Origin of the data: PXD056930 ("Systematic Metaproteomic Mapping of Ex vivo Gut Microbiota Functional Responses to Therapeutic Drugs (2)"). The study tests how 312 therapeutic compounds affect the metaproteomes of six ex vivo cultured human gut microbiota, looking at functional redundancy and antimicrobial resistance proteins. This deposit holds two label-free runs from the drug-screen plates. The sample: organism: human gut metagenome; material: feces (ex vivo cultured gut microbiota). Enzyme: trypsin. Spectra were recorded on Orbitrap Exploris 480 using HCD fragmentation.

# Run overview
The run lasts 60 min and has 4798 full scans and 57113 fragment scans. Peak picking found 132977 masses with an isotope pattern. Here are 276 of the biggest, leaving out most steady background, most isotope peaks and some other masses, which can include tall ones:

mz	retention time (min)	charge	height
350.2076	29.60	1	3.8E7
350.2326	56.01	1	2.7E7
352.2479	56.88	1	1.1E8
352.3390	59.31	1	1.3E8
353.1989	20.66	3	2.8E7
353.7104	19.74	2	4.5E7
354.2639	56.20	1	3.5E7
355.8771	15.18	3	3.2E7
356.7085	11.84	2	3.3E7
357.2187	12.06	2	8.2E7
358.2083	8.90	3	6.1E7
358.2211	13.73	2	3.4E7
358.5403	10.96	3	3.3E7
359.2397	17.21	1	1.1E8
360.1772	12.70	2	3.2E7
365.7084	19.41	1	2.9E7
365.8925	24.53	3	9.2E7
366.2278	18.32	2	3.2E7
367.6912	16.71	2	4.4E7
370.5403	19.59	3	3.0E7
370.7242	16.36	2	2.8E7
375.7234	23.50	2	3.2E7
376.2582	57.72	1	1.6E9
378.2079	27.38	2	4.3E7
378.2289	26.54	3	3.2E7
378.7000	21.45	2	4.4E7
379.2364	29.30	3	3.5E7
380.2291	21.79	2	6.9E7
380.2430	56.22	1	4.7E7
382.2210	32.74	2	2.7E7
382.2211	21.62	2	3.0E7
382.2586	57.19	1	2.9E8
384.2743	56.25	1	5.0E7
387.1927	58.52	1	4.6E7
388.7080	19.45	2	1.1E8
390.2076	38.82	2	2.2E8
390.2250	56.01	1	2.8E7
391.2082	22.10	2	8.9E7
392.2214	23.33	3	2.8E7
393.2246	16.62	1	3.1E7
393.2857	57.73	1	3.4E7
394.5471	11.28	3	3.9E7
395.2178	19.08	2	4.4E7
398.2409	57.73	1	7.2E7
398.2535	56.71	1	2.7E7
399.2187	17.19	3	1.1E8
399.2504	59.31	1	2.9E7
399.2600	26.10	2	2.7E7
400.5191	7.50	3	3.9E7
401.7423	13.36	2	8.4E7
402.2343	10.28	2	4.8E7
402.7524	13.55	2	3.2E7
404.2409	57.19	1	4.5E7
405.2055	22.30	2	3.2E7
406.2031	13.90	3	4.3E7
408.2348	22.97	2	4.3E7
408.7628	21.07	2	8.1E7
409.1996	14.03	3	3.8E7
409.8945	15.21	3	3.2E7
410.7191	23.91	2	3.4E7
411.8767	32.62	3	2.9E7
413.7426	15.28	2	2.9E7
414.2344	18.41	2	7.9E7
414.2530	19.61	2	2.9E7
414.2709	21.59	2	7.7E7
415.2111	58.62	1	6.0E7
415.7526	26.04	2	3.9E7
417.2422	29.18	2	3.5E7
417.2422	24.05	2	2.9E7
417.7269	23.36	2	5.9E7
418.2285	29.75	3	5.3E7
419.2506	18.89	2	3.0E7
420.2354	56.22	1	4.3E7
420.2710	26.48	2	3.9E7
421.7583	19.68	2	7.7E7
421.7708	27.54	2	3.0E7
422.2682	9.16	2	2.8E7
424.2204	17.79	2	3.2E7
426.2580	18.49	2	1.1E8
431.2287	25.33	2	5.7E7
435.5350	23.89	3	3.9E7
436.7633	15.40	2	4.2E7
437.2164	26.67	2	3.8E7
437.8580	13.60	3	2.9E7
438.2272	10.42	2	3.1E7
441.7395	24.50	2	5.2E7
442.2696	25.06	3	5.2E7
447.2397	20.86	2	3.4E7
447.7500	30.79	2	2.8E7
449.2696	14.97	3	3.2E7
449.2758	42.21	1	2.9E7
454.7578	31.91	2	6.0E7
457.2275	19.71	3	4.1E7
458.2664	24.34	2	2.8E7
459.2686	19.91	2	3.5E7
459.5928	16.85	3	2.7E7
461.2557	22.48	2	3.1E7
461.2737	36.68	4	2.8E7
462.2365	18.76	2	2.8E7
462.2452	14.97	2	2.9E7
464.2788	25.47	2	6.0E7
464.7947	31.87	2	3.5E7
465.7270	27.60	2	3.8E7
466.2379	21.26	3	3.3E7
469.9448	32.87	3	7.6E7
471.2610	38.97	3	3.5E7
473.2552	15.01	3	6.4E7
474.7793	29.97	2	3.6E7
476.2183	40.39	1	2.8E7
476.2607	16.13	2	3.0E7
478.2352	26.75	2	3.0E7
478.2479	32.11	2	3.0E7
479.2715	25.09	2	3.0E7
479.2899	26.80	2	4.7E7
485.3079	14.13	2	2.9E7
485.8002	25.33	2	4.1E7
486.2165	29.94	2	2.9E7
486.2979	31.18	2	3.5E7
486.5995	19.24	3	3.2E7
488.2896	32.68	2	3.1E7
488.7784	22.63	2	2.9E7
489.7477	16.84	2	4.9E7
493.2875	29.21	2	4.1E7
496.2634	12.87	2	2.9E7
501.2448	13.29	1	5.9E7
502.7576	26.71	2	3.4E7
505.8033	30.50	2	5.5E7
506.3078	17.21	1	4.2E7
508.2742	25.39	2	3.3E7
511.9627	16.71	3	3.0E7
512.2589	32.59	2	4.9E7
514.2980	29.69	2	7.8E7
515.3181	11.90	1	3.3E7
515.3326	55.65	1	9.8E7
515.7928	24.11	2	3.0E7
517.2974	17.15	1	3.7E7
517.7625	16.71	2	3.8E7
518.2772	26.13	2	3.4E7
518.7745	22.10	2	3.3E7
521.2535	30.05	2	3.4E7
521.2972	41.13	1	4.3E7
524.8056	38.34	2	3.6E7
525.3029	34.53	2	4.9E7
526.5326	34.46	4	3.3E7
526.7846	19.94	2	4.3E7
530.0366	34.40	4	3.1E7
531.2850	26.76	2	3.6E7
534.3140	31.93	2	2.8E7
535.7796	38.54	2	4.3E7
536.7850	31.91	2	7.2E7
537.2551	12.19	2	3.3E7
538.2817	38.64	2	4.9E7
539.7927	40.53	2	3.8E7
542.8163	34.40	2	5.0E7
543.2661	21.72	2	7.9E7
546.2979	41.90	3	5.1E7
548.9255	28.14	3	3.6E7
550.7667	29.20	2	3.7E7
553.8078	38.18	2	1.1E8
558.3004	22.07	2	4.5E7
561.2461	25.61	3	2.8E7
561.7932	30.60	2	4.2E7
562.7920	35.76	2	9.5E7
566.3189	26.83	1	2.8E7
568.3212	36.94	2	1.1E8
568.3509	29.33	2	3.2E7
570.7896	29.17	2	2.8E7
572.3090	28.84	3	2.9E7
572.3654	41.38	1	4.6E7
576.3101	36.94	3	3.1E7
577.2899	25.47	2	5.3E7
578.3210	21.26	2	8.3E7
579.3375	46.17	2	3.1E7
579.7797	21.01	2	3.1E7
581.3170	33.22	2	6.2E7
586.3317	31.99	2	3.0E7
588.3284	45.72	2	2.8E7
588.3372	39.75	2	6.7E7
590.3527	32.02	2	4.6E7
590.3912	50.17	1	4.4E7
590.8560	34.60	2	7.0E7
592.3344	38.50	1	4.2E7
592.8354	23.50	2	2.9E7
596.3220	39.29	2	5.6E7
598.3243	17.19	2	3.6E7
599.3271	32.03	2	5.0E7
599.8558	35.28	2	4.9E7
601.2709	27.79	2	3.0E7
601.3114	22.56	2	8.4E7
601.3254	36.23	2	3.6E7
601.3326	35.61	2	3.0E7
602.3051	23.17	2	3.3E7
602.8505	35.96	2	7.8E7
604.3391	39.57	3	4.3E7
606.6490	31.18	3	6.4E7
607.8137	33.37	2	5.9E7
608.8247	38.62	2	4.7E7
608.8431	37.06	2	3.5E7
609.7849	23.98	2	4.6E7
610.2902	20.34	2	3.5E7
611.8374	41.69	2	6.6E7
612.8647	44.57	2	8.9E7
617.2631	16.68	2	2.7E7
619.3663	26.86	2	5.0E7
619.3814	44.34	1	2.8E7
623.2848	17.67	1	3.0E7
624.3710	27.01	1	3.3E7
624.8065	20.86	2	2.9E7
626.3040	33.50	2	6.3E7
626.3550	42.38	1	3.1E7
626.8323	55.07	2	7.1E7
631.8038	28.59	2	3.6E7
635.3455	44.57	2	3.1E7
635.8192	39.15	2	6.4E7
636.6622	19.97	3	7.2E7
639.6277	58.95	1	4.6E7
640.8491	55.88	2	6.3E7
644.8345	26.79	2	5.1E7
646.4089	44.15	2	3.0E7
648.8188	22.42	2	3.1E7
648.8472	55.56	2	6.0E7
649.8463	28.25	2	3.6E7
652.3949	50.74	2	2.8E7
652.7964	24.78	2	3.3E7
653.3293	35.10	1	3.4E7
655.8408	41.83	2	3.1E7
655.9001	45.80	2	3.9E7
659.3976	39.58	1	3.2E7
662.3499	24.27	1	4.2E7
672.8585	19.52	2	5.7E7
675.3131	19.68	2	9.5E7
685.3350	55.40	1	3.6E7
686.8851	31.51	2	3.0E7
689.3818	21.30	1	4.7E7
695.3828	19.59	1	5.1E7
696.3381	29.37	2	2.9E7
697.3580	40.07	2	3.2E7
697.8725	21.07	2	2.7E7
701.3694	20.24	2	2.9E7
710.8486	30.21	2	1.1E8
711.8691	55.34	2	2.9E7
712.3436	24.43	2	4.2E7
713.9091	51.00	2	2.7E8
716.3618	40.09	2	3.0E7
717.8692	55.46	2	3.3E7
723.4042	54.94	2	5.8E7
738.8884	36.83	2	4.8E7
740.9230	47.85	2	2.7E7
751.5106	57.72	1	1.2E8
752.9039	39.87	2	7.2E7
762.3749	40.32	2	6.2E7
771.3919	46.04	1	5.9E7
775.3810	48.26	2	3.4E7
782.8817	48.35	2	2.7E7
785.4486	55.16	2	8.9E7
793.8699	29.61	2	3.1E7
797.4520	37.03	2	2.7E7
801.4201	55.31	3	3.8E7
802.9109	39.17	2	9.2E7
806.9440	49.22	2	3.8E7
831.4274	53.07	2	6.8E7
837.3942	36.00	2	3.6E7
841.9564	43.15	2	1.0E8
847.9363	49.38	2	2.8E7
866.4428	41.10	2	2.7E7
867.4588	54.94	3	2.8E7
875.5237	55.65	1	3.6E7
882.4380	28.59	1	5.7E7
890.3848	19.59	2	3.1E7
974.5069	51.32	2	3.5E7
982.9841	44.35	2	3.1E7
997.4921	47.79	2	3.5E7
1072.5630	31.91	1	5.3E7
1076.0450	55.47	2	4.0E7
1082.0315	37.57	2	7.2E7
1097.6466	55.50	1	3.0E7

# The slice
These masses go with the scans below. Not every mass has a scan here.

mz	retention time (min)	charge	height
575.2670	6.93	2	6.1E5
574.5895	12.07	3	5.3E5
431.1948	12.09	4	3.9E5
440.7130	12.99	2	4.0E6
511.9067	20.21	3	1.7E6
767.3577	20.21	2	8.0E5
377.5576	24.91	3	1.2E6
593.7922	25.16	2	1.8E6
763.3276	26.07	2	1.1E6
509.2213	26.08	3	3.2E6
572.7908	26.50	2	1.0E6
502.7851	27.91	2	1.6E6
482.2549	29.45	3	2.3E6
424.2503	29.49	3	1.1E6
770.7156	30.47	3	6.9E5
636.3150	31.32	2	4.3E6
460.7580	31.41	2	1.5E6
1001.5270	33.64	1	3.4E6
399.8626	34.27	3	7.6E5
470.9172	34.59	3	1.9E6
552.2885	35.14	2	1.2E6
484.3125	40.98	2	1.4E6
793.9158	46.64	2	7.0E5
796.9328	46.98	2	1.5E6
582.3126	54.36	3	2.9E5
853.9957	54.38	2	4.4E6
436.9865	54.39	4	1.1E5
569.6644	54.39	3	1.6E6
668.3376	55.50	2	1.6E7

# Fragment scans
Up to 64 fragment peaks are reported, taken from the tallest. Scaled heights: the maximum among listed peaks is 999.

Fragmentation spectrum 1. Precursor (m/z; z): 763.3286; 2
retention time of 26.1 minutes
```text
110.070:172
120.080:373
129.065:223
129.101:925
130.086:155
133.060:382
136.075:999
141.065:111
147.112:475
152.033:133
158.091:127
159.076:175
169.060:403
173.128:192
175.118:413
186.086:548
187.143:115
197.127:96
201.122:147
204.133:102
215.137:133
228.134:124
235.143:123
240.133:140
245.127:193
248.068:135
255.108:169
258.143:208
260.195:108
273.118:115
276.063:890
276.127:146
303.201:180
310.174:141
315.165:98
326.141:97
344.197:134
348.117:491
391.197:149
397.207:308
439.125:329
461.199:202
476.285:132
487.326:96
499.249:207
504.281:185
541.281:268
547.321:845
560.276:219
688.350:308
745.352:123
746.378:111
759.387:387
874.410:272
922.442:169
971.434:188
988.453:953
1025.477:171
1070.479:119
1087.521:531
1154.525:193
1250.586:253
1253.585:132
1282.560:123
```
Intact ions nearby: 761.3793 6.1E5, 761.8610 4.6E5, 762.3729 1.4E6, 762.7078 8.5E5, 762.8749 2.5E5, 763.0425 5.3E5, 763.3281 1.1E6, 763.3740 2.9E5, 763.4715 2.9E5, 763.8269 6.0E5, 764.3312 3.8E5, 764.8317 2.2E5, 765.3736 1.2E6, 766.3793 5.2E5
Fragment annotation:
imm. Y 136.075
y9 988.453
b2 276.063
y10 1087.521
y1 175.118
y7 759.387
imm. F 120.080
b3 439.125
y6 688.350
y8 874.410
y5 541.281
y11 1250.586
y9-NH3 971.434
imm. H 110.070
a2 248.068
y1-NH3 158.091
Peptide: DC[Carbamidomethyl]YVNDAFGTAHR
How sure: 0.99
Other candidates: none

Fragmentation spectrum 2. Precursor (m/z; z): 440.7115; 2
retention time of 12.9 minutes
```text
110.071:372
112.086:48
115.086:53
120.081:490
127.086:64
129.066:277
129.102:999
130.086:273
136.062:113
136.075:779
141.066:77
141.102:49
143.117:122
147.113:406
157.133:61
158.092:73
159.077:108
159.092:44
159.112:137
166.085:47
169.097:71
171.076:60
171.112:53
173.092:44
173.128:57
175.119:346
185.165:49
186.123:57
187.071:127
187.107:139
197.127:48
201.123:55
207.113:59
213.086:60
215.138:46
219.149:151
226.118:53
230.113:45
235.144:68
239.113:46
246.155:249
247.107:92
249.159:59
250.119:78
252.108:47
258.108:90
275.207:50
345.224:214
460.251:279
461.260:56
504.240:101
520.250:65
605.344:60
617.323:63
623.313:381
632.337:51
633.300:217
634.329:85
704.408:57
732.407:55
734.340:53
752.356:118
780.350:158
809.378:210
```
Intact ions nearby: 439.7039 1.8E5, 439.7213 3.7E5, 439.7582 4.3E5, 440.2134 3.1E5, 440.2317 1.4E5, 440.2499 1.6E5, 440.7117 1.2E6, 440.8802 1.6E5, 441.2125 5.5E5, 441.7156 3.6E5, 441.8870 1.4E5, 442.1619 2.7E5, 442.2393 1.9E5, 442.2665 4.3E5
Fragment annotation:
imm. Y 136.075
y5 623.313
y1 175.119
y4 460.251
b2 129.066
y2 246.155
y3 345.224
y7 809.378
y6 752.356
b3 258.108
y1-NH3 158.092
y6-H2O 734.340
imm. R-NH3 112.086
a3 230.113
Peptide: AGEYDVAR
How sure: 0.99
Other candidates: none

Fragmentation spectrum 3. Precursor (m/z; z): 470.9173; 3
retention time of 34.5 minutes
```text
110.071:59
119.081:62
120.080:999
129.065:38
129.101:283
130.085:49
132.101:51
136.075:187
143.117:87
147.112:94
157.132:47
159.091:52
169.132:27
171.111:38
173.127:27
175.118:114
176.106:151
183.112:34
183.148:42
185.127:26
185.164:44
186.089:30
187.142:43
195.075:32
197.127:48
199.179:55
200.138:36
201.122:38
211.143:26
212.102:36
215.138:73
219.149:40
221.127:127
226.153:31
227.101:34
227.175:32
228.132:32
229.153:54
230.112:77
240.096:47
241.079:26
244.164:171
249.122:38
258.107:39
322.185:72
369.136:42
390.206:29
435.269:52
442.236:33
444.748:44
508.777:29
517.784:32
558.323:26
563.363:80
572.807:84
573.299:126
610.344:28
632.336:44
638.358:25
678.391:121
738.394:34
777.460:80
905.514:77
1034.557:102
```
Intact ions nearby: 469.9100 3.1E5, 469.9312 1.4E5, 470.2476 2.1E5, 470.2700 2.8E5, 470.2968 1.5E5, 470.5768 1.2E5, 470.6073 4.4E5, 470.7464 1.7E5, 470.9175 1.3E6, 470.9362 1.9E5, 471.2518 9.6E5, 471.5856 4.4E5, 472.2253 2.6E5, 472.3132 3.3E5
Fragment annotation:
imm. F 120.080
a2 221.127
y9-NH3++ 573.299
y5 678.391
y1 175.118
y8 1034.557
y9-H2O++ 572.807
y6 777.460
y4 563.363
int TQ 230.112
y7 905.514
y2 322.185
y3 435.269
int QE-H2O 240.096
y10++ 632.336
y7-NH3++ 444.748
int QE 258.107
b2 249.122
int TQ-H2O 212.102
int QV-CO 200.138
y8++ 517.784
int QV 228.132
y8-H2O++ 508.777
Peptide: FTQEQVDKIFR
How sure: 0.99
Other candidates: none

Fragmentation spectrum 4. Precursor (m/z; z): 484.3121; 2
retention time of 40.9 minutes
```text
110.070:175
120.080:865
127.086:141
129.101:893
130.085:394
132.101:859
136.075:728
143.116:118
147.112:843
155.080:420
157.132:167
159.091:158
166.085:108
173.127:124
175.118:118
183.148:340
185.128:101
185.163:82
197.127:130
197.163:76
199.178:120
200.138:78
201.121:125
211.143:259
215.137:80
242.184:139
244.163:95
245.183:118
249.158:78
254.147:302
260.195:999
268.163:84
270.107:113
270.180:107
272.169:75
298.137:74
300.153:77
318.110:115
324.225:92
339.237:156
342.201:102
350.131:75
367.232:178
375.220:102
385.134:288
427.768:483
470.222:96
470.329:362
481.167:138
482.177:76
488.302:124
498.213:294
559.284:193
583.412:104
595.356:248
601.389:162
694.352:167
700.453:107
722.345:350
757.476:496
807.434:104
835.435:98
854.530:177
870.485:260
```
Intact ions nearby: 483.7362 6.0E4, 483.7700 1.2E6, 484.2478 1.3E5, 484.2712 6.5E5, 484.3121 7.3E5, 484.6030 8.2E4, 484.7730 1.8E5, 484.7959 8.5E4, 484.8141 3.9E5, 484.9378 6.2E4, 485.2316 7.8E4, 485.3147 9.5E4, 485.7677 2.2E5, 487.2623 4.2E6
Fragment annotation:
y2 260.195
y1-H2O 129.101
y1 147.112
y7 757.476
y8++ 427.768
y1-NH3 130.085
a2 183.148
int PGV 254.147
b2 211.143
b4 367.232
y8 854.530
y5 601.389
a4 339.237
y2-H2O 242.184
y4 488.302
y6 700.453
int GVI 270.180
y3 375.220
int ILD 342.201
b3 268.163
Peptide: LPGVILDIK
How sure: 0.99
Other candidates: none

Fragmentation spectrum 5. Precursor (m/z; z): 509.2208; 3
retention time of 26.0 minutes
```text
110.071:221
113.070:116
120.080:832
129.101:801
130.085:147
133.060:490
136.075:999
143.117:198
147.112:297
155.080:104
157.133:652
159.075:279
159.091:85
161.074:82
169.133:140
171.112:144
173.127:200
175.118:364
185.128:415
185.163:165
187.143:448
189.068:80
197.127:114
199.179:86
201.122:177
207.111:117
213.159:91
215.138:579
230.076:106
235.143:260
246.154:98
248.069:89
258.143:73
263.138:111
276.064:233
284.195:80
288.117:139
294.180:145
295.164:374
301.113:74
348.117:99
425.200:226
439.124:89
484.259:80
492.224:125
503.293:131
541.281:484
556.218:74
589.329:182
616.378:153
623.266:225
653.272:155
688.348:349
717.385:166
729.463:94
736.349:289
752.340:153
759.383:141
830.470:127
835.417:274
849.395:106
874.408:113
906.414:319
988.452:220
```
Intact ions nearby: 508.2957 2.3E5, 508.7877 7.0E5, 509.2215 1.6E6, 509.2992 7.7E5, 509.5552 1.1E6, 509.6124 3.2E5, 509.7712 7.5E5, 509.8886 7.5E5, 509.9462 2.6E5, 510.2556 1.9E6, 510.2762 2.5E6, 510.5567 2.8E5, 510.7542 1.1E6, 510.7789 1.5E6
Same neutral mass as scan 1, in a different charge state and at about the same time. Recurring here: scan 1's b2, b3, y1, y5, y6, y7, y8 and y9.
Fragment annotation:
imm. Y 136.075
imm. F 120.080
y5 541.281
y1 175.118
y6 688.348
b2 276.064
imm. H 110.071
y9 988.452
y7 759.383
y8 874.408
b3 439.124
a2 248.069
y4 484.259
int NDA 301.113
Peptide: DC[Carbamidomethyl]YVNDAFGTAHR
How sure: 0.99
Other candidates: none

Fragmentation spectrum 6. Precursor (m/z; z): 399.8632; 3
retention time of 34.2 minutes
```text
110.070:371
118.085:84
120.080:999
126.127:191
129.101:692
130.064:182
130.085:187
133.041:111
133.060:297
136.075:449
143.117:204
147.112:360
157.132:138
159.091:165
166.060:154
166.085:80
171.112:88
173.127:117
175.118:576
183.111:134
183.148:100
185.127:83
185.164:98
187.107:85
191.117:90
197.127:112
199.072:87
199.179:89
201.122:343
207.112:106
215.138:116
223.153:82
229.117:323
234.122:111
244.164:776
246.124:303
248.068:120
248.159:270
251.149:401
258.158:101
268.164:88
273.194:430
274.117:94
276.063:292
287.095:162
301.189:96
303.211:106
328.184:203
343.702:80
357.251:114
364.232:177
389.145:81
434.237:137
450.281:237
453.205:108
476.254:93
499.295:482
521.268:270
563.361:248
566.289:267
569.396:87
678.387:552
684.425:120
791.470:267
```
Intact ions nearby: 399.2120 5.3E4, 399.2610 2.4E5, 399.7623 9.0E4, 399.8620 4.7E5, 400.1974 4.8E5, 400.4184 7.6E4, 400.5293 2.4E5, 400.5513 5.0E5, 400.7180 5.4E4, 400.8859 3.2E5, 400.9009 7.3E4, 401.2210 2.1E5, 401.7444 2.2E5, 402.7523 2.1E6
Fragment annotation:
imm. F 120.080
y1 175.118
y5 678.387
y6 791.470
y4 563.361
y3 450.281
imm. C(cam) 133.041
y2 303.211
y7++ 476.254
int DC[Carbamidomethyl]I 389.145
Peptide: MDC[Carbamidomethyl]IDLFKR
How sure: 0.99
Other candidates: none

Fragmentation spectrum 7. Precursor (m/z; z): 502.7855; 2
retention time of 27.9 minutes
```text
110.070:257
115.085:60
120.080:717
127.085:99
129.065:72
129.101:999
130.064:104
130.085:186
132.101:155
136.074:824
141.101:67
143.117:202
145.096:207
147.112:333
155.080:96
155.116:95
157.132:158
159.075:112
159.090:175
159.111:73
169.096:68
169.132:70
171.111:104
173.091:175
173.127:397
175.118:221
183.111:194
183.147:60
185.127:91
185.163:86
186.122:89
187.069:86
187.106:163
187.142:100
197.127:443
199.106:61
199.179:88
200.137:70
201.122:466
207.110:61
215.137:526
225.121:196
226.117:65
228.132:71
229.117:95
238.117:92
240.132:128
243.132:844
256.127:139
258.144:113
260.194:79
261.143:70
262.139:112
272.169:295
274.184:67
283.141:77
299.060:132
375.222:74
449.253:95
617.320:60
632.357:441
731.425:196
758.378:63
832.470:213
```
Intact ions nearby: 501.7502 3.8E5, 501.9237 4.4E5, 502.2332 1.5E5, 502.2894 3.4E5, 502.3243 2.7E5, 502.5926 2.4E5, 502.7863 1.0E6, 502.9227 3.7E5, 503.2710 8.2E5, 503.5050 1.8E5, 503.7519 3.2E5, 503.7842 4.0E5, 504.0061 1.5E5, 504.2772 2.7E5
Fragment annotation:
y1-H2O 129.101
y6 632.357
y1 147.112
y8 832.470
a2 145.096
y7 731.425
y1-NH3 130.085
b2 173.091
b3-H2O 256.127
y2 262.139
b2-H2O 155.080
y3 375.222
Peptide: ATTVGSLLDK
How sure: 0.95
Other candidates: none

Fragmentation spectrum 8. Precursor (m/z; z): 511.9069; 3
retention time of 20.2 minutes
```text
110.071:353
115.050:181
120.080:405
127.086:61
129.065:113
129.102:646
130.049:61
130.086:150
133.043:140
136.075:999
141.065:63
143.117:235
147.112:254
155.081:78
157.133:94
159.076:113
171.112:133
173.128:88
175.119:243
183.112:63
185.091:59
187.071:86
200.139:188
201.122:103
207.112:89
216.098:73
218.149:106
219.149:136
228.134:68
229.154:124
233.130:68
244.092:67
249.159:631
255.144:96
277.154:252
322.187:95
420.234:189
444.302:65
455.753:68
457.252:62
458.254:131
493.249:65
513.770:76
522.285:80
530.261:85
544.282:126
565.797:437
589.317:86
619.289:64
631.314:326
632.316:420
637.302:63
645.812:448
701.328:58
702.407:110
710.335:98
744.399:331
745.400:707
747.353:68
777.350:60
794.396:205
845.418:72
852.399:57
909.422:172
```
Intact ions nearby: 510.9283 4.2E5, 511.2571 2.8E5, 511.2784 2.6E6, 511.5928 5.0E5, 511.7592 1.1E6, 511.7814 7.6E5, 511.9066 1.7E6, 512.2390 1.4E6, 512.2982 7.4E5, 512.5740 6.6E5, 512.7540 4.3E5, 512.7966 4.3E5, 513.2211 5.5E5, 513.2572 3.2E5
Fragment annotation:
y10++ 645.812
y9++ 565.797
y1 175.119
b2 115.050
imm. C(cam) 133.043
y7++ 458.254
y11++ 710.335
y8++ 522.285
y8-NH3++ 513.770
a3 216.098
b3 244.092
y3 444.302
y10-NH3++ 637.302
y11-H2O++ 701.328
Peptide: GGEC[Carbamidomethyl]SQNEIDRLR
How sure: 0.99
Other candidates: none

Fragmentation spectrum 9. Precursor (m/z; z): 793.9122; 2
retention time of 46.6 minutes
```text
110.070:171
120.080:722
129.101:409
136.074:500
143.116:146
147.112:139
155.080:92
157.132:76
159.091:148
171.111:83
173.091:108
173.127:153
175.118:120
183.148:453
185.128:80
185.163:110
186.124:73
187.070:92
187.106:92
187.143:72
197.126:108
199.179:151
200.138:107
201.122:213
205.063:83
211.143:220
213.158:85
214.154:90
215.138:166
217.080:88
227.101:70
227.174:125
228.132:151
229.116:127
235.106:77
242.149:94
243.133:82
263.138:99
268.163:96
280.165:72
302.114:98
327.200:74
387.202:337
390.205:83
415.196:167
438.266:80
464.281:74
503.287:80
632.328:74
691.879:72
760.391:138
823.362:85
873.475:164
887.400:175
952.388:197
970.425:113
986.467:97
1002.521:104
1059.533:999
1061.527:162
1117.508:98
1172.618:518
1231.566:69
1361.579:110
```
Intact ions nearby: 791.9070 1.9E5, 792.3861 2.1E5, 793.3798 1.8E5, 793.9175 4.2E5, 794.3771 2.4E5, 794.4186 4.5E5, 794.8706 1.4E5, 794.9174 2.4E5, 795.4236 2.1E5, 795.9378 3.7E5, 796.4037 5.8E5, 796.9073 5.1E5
Fragment annotation:
y9 1059.533
y10 1172.618
a4 387.202
b4 415.196
y7 873.475
y6 760.391
y1 175.118
y8 1002.521
b3 302.114
int GPI 268.163
y3 390.205
b2 205.063
y4 503.287
b5-CH4SO 464.281
y5 632.328
y12++ 691.879
Peptide: M[Oxidation]GPILGELQELSQR
How sure: 0.99
Other candidates: none

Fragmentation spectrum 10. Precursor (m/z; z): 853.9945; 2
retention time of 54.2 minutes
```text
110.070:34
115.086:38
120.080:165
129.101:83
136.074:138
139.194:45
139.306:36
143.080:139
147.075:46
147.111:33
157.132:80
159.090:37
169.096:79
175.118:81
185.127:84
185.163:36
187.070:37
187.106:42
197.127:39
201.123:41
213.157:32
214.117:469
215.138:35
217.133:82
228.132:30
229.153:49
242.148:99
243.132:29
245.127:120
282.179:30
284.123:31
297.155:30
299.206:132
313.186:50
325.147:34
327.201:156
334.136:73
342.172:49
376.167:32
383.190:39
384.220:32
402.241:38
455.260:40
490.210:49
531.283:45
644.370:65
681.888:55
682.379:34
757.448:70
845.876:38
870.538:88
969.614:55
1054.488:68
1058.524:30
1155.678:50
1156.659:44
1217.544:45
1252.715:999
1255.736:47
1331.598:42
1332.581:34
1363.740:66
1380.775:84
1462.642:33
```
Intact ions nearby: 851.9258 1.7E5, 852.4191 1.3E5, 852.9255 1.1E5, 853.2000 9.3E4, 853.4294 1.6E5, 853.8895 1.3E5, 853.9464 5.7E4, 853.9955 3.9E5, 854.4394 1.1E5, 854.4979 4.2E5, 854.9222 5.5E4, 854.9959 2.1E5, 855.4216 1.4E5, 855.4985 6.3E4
Fragment annotation:
y11 1252.715
b3 214.117
b4 327.201
b2 143.080
a4 299.206
int LQ 242.148
y7 870.538
int AL 185.127
y12 1380.775
y1 175.118
int AL-CO 157.132
y6 757.448
y12-NH3 1363.740
y5 644.370
y8 969.614
y12-H2O++ 681.888
int ALQ 313.186
y10 1155.678
y4 531.283
b5 455.260
int PGEV 383.190
y3 402.241
a2 115.086
int GE 187.070
int VL-CO 185.163
int LE-CO 215.138
y12-NH3++ 682.379
int AALQ 384.220
int VL 213.157
int PGE 284.123
int NL 228.132
int LE 243.132
Peptide: AAALQPGEVLLLENLR
How sure: 0.99
Other candidates: none

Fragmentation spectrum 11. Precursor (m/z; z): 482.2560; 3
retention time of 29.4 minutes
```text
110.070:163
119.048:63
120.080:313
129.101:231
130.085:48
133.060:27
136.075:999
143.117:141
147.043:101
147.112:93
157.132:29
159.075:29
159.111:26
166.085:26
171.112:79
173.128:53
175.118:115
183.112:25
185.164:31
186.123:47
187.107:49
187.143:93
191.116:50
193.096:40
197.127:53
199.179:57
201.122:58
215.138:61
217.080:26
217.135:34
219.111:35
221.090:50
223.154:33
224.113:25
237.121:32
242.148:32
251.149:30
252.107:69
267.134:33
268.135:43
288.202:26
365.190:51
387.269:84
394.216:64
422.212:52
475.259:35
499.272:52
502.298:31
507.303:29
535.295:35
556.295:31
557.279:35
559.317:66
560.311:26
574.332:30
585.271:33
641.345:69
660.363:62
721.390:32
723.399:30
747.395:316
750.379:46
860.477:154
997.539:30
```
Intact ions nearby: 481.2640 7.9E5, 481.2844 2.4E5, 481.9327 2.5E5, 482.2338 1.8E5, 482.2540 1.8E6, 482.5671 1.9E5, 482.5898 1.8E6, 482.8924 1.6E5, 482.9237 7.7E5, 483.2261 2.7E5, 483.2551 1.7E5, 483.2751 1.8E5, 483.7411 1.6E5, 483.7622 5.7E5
Fragment annotation:
imm. Y 136.075
y7 747.395
imm. H 110.070
y8 860.477
int GI-CO 143.117
y1 175.118
y3 387.269
int GI 171.112
y12++ 641.345
int NH 252.107
y5 559.317
y6 660.363
int IS 201.122
int IS-CO 173.128
int GINH 422.212
y9++ 499.272
int INH 365.190
b2 221.090
a2 193.096
a5 557.279
int HI-CO 223.154
b5 585.271
y10++ 556.295
y4 502.298
int HI 251.149
y9 997.539
int TG 159.075
y2 288.202
int IS-H2O 183.112
int NH-CO 224.113
Peptide: YGINHISTGDVLR
How sure: 0.99
Other candidates: none

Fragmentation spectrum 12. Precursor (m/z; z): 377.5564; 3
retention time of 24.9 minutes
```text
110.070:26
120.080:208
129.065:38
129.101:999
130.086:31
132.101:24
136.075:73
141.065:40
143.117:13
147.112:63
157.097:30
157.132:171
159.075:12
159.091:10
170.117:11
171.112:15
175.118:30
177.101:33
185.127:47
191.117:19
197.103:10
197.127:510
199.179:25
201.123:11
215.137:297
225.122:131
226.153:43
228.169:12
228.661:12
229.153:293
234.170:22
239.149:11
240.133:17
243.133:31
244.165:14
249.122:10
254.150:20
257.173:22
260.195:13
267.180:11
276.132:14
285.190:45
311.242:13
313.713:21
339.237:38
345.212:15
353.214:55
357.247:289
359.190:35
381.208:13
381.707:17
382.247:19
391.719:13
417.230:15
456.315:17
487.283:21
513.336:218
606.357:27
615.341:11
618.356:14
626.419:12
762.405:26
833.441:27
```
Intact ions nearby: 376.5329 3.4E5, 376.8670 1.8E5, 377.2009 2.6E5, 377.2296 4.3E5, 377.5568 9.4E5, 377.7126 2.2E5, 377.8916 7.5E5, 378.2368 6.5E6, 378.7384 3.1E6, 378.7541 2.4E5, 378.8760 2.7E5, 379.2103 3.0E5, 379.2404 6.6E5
Fragment annotation:
y1-H2O 129.101
imm. F 120.080
a2 157.132
y1 147.112
b2 185.127
y3 359.190
y1-NH3 130.086
y7 833.441
y6 762.405
y4 487.283
y6++ 381.707
y7++ 417.230
y5 615.341
Peptide: AILAFQKPDK
How sure: 0.95
Other candidates: none

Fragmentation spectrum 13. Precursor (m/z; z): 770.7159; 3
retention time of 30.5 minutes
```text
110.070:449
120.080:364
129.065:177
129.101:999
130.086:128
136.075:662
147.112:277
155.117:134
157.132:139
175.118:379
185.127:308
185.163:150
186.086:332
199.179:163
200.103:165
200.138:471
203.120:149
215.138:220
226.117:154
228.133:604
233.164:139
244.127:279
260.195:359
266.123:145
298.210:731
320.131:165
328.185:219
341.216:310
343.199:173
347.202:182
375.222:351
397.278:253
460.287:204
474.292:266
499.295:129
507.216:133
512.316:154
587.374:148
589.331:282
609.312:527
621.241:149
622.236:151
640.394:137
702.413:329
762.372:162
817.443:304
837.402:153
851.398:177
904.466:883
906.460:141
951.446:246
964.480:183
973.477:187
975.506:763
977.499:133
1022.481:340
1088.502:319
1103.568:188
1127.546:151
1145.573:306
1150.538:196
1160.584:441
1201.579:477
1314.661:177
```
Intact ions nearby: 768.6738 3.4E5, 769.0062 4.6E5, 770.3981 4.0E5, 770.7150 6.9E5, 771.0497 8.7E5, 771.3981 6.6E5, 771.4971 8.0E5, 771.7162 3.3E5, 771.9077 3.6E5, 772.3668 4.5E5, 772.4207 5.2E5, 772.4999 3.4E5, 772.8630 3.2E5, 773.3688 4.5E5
Fragment annotation:
y8 904.466
y9 975.506
b5 609.312
imm. H 110.070
y11 1160.584
y1 175.118
b10 1022.481
int GGA 186.086
y6 702.413
y7 817.443
y5 589.331
b9 951.446
y4 460.287
b11 1150.538
y10 1103.568
b19-H2O++ 973.477
y3 347.202
y17++ 851.398
y6-NH3++ 343.199
b7 837.402
a2 203.120
Peptide: VMIHQPMGGAQGQASDIEITAR
How sure: 0.99
Other candidates: none

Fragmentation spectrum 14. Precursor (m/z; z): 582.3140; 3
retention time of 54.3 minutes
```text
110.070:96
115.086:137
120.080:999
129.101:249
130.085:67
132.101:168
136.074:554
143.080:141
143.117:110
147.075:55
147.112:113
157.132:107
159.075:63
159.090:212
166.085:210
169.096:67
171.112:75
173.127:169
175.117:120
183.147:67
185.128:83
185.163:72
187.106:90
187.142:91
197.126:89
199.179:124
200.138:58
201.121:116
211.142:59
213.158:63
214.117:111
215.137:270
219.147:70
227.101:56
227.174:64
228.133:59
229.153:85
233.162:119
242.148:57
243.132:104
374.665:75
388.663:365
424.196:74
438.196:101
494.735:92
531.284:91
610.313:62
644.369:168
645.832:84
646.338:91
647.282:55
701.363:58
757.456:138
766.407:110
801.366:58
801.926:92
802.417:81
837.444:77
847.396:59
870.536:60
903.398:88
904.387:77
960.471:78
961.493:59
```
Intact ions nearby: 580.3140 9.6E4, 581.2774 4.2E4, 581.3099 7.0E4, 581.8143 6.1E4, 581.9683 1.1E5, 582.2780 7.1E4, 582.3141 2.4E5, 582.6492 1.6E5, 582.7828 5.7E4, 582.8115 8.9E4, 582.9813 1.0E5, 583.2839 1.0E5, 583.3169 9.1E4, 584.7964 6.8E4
Compared with scan 10, this peptide measures about 37.95 Da heavier. The peaks in common include that scan's b2, b3, y1, y4, y5, y6 and y7.
Fragment annotation:
y5 644.369
b2 143.080
y6 757.456
a2 115.086
y1 175.117
b3 214.117
y13++ 766.407
y14++ 801.926
y4 531.284
y11++ M+1 646.338
y11++ 645.832
y15++ 837.444
y7 870.536
Peptide: AAALQPGEVLLLENLR with a calcium ion in place of two protons (+37.947 Da) (unlocalised)
How sure: 0.90
Other candidates: none

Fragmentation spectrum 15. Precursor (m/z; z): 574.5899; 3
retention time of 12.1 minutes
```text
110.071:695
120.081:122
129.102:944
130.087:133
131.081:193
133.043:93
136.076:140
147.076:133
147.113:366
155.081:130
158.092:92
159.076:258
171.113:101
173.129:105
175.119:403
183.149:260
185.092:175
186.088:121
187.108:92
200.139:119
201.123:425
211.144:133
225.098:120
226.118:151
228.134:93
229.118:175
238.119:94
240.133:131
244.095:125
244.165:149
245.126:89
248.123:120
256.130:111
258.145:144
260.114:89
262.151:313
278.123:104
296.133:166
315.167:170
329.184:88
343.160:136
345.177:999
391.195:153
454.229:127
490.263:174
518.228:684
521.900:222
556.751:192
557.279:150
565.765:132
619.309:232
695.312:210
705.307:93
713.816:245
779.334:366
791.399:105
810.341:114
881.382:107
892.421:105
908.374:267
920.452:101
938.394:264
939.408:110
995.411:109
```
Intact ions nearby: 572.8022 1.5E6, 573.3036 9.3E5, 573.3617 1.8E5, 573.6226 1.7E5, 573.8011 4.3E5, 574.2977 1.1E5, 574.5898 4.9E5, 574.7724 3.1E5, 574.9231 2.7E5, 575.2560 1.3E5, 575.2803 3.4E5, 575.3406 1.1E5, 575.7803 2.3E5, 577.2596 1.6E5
Fragment annotation:
imm. H 110.071
y1 175.119
y6 779.334
y2 262.151
y7 908.374
b2 159.076
y11++ 713.816
y5 619.309
y12+++ 521.900
a2 131.081
y4 490.263
b3 296.133
y3 391.195
imm. F 120.081
b3-H2O 278.123
y11-NH3++ 705.307
imm. C(cam) 133.043
y1-NH3 158.092
y2-NH3 245.126
Peptide: ASHFENKEC[Carbamidomethyl]EVESR
How sure: 0.99
Other candidates: none

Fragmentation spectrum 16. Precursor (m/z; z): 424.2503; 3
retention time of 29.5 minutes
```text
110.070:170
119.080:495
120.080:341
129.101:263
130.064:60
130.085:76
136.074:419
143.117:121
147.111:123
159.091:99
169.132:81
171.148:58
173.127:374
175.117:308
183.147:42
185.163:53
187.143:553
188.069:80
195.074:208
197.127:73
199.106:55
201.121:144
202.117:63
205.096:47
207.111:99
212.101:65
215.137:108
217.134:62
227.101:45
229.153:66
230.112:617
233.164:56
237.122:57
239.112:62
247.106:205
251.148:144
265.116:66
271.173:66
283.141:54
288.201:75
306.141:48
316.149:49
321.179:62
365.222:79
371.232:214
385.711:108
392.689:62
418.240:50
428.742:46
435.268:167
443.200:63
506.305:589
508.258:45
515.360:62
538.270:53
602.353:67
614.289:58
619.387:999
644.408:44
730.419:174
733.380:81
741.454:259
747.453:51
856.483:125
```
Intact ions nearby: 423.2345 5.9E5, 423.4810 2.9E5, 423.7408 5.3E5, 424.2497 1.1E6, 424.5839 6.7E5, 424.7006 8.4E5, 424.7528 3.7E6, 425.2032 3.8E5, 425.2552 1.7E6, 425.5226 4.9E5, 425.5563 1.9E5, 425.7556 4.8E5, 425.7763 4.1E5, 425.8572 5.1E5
Fragment annotation:
a2 187.143
y1 175.117
y6 741.454
y6++ 371.232
y7 856.483
b2 215.137
b2-H2O 197.127
y4 515.360
precursor-H2O+++ 418.240
y7++ 428.742
y5 644.408
Peptide: TISIDPEVIKR
How sure: 0.95
Other candidates: none

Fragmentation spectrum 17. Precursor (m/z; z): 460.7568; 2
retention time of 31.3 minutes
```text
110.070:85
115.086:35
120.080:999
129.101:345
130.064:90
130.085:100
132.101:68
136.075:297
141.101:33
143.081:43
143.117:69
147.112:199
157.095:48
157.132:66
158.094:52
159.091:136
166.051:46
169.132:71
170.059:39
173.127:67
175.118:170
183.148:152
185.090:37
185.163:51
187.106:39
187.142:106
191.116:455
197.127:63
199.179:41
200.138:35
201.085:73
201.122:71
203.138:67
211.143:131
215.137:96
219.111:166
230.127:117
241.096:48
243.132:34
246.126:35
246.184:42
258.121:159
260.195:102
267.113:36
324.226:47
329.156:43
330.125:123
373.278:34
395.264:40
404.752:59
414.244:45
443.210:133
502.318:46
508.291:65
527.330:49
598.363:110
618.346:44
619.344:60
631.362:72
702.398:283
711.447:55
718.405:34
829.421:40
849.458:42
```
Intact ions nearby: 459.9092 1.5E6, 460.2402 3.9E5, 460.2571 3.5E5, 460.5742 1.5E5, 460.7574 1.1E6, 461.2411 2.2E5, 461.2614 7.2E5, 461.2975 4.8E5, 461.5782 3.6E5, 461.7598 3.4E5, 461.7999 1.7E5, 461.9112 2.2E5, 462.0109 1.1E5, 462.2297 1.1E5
Fragment annotation:
imm. F 120.080
a2 191.116
y1-H2O 129.101
y6 702.398
y1 147.112
b2 219.111
int AEEL 443.210
int AEE 330.125
y2 260.195
y1-NH3 130.085
y5 631.362
y4 502.318
y7 849.458
y3 373.278
Peptide: AFAEELLK
How sure: 0.99
Other candidates: none

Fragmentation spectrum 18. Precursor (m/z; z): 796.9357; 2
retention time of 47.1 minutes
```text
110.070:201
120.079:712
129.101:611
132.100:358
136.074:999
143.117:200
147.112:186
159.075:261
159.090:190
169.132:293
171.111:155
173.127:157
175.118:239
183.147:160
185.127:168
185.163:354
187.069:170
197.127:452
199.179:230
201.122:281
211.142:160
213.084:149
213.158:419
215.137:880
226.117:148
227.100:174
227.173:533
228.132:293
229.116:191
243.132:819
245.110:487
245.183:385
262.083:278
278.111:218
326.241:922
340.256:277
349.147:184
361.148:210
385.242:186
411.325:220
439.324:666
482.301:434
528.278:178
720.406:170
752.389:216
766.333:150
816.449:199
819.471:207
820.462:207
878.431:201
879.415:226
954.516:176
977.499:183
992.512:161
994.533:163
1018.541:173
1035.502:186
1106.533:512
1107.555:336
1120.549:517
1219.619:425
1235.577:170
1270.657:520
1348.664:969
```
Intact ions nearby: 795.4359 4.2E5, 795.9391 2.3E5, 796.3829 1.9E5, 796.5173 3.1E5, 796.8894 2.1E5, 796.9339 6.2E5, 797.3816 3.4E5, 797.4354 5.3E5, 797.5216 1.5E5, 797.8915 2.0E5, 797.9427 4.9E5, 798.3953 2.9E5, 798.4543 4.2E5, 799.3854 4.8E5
Fragment annotation:
b13 1348.664
a2 215.137
b2 243.132
y2-H2O 227.173
b11 1120.549
b12 1219.619
y2 245.183
y1 132.100
int AGV 228.132
b8 819.471
imm. H 110.070
Peptide: IEAGVIHVGDEVEIL
How sure: 0.99
Other candidates: none

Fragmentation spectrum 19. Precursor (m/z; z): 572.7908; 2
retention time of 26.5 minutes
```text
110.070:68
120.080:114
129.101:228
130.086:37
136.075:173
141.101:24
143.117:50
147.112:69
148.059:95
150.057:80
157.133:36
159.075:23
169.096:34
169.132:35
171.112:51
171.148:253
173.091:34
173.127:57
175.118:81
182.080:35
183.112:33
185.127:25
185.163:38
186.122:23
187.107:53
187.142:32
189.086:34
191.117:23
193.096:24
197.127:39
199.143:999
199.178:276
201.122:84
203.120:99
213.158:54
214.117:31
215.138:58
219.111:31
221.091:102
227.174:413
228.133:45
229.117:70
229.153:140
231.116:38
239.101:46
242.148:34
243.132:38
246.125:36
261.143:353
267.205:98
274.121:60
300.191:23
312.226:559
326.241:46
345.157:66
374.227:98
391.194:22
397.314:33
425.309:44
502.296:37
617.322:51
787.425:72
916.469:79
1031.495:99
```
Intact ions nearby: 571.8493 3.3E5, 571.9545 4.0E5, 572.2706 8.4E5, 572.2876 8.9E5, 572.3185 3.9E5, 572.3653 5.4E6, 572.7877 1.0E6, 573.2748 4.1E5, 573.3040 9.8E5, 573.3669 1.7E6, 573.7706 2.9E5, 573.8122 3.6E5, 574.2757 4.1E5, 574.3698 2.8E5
Fragment annotation:
y9 1031.495
a2 201.122
y1 175.118
y8 916.469
y7 787.425
b2 229.117
y5 617.322
y4 502.296
Peptide: IDEGIDVVER
How sure: 0.90
Other candidates: none

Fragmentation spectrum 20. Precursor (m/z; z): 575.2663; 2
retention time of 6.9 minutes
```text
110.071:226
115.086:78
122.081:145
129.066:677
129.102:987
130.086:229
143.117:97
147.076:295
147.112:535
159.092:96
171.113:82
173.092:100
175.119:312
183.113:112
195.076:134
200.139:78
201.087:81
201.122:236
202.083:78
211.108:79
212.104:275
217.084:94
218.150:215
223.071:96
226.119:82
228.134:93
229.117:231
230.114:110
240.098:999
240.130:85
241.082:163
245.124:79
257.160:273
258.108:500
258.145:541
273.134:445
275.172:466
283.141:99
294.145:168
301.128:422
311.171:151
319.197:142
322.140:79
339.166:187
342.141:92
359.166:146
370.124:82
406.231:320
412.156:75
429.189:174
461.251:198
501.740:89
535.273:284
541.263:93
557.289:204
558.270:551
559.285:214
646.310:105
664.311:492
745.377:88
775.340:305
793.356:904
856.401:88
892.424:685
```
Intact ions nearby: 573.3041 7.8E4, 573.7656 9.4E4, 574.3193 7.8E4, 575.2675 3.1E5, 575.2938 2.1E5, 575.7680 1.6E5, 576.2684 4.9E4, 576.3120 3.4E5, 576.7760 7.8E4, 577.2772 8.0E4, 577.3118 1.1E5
Fragment annotation:
b2-H2O 240.098
y1-H2O 129.102
y7 793.356
y8 892.424
y1 147.112
b2 258.108
y6 664.311
y4 406.231
y7-H2O 775.340
y5 535.273
y2-NH3 201.122
int VE 229.117
y1-NH3 130.086
y2 218.150
b3-H2O 339.166
b2-NH3 241.082
y3 319.197
a2 230.114
y6-H2O 646.310
int TA 173.092
int QV 228.134
y9-H2O++ 501.740
int VE-H2O 211.108
y2-H2O 200.139
Peptide: EQVEEESTAK
How sure: 0.99
Other candidates: none

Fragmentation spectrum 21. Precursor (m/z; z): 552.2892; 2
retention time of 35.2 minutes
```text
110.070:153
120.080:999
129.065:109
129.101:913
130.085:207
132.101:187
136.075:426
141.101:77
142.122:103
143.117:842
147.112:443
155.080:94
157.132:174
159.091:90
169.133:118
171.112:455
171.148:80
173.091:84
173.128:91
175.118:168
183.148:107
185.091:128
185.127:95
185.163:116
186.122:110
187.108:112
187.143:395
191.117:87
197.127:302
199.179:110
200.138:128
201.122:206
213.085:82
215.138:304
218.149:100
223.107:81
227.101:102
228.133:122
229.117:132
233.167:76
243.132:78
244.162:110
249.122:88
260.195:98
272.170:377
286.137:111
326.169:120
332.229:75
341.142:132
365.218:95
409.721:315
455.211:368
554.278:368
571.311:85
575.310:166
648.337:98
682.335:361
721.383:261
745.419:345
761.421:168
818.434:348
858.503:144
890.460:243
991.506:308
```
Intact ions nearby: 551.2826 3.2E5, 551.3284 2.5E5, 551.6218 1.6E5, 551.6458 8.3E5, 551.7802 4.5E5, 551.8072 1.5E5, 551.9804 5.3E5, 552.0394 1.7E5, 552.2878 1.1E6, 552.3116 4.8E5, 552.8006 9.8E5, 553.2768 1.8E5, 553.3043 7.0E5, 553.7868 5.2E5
Fragment annotation:
imm. F 120.080
y1-H2O 129.101
a2 143.117
b2 171.112
y1 147.112
y8 818.434
y8++ 409.721
y7 721.383
y1-NH3 130.085
y2-NH3 201.122
y5-H2O 575.310
int DPGA 341.142
y2-H2O 200.138
int LDP 326.169
b3 286.137
y2 218.149
y3 365.218
Peptide: GLDPGADIFAK
How sure: 0.99
Other candidates: none

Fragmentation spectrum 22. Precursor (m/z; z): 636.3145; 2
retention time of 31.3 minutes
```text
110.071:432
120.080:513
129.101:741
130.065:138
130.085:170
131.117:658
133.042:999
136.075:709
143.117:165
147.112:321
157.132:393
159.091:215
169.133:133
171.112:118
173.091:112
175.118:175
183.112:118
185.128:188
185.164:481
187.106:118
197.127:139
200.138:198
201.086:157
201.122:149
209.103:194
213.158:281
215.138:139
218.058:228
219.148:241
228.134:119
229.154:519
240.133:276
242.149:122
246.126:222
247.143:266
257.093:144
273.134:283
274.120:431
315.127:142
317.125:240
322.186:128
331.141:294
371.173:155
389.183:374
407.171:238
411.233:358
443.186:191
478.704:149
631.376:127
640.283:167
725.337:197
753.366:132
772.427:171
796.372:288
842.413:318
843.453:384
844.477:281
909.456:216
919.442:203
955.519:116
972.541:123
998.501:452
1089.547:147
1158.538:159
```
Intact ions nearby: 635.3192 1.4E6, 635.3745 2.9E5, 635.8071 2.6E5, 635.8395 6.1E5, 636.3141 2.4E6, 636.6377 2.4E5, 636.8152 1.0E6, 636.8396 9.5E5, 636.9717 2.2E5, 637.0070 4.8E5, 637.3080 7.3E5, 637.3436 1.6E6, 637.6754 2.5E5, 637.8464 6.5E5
Fragment annotation:
imm. C(cam) 133.042
y10 998.501
imm. H 110.071
b2 274.120
y4 411.233
y8 842.413
b3 331.141
a2 246.126
y2-H2O 185.128
y11 1158.538
Peptide: IC[Carbamidomethyl]GVC[Carbamidomethyl]TGIHALA
How sure: 0.85
Other candidates: none of these (confidence 0.15)

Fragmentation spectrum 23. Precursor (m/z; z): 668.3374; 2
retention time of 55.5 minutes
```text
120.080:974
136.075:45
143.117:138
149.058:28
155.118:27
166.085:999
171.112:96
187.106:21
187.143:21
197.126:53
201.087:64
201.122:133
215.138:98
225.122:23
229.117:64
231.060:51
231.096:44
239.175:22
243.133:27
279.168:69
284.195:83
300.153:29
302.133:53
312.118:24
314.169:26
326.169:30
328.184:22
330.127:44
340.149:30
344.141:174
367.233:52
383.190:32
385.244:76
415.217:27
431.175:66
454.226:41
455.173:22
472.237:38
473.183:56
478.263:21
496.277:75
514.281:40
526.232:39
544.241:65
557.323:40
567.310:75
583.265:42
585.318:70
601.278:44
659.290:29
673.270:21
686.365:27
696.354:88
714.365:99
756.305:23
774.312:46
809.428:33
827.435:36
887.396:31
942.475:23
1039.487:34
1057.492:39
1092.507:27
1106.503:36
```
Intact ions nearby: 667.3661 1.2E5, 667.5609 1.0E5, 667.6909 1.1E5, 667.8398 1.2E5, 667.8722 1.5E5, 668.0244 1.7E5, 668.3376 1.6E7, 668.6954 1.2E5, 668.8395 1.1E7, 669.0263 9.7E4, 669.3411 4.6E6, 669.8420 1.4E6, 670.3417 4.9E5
Fragment annotation:
y1 166.085
imm. F 120.080
int LDD 344.141
a2 143.117
int LD-CO 201.122
b7 714.365
int LT 215.138
b2 171.112
b7-H2O 696.354
b3 284.195
b4 385.244
b6-H2O 567.310
b5-H2O 496.277
b6 585.318
y2 279.168
int TEAE 431.175
int LD 229.117
int EA 201.087
int ELDD 473.183
int LT-H2O 197.126
int TEA 302.133
b4-H2O 367.233
int DD 231.060
int EAE 330.127
int TE 231.096
b5 514.281
a6 557.323
b10 1057.492
b8 827.435
b10-H2O 1039.487
b8-H2O 809.428
int LTEA 415.217
int EL 243.133
a7 686.365
int AEL 314.169
int EAE-H2O 312.118
int EL-H2O 225.122
b9 942.475
int LT-CO 187.143
Peptide: GLLTEAELDDIF
How sure: 0.99
Other candidates: none

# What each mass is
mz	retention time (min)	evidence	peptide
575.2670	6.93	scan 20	EQVEEESTAK
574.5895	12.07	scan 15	ASHFENKEC[Carbamidomethyl]EVESR
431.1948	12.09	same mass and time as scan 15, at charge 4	ASHFENKEC[Carbamidomethyl]EVESR
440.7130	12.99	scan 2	AGEYDVAR
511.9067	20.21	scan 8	GGEC[Carbamidomethyl]SQNEIDRLR
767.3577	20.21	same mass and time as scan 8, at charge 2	GGEC[Carbamidomethyl]SQNEIDRLR
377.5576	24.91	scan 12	AILAFQKPDK
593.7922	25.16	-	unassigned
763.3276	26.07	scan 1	DC[Carbamidomethyl]YVNDAFGTAHR
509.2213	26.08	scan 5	DC[Carbamidomethyl]YVNDAFGTAHR
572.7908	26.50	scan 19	IDEGIDVVER
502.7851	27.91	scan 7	ATTVGSLLDK
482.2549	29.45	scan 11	YGINHISTGDVLR
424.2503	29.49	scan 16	TISIDPEVIKR
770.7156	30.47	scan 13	VMIHQPMGGAQGQASDIEITAR
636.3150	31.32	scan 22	IC[Carbamidomethyl]GVC[Carbamidomethyl]TGIHALA
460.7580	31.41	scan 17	AFAEELLK
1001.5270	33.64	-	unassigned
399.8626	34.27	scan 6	MDC[Carbamidomethyl]IDLFKR
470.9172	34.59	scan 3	FTQEQVDKIFR
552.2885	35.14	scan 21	GLDPGADIFAK
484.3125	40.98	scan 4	LPGVILDIK
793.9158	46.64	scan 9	M[Oxidation]GPILGELQELSQR
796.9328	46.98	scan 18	IEAGVIHVGDEVEIL
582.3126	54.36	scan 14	AAALQPGEVLLLENLR with a calcium ion in place of two protons (+37.947 Da) (unlocalised)
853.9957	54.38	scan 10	AAALQPGEVLLLENLR
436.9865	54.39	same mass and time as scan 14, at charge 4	AAALQPGEVLLLENLR plus a calcium ion in place of two protons (+37.947 Da), site not determined
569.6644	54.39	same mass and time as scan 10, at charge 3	AAALQPGEVLLLENLR
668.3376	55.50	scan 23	GLLTEAELDDIF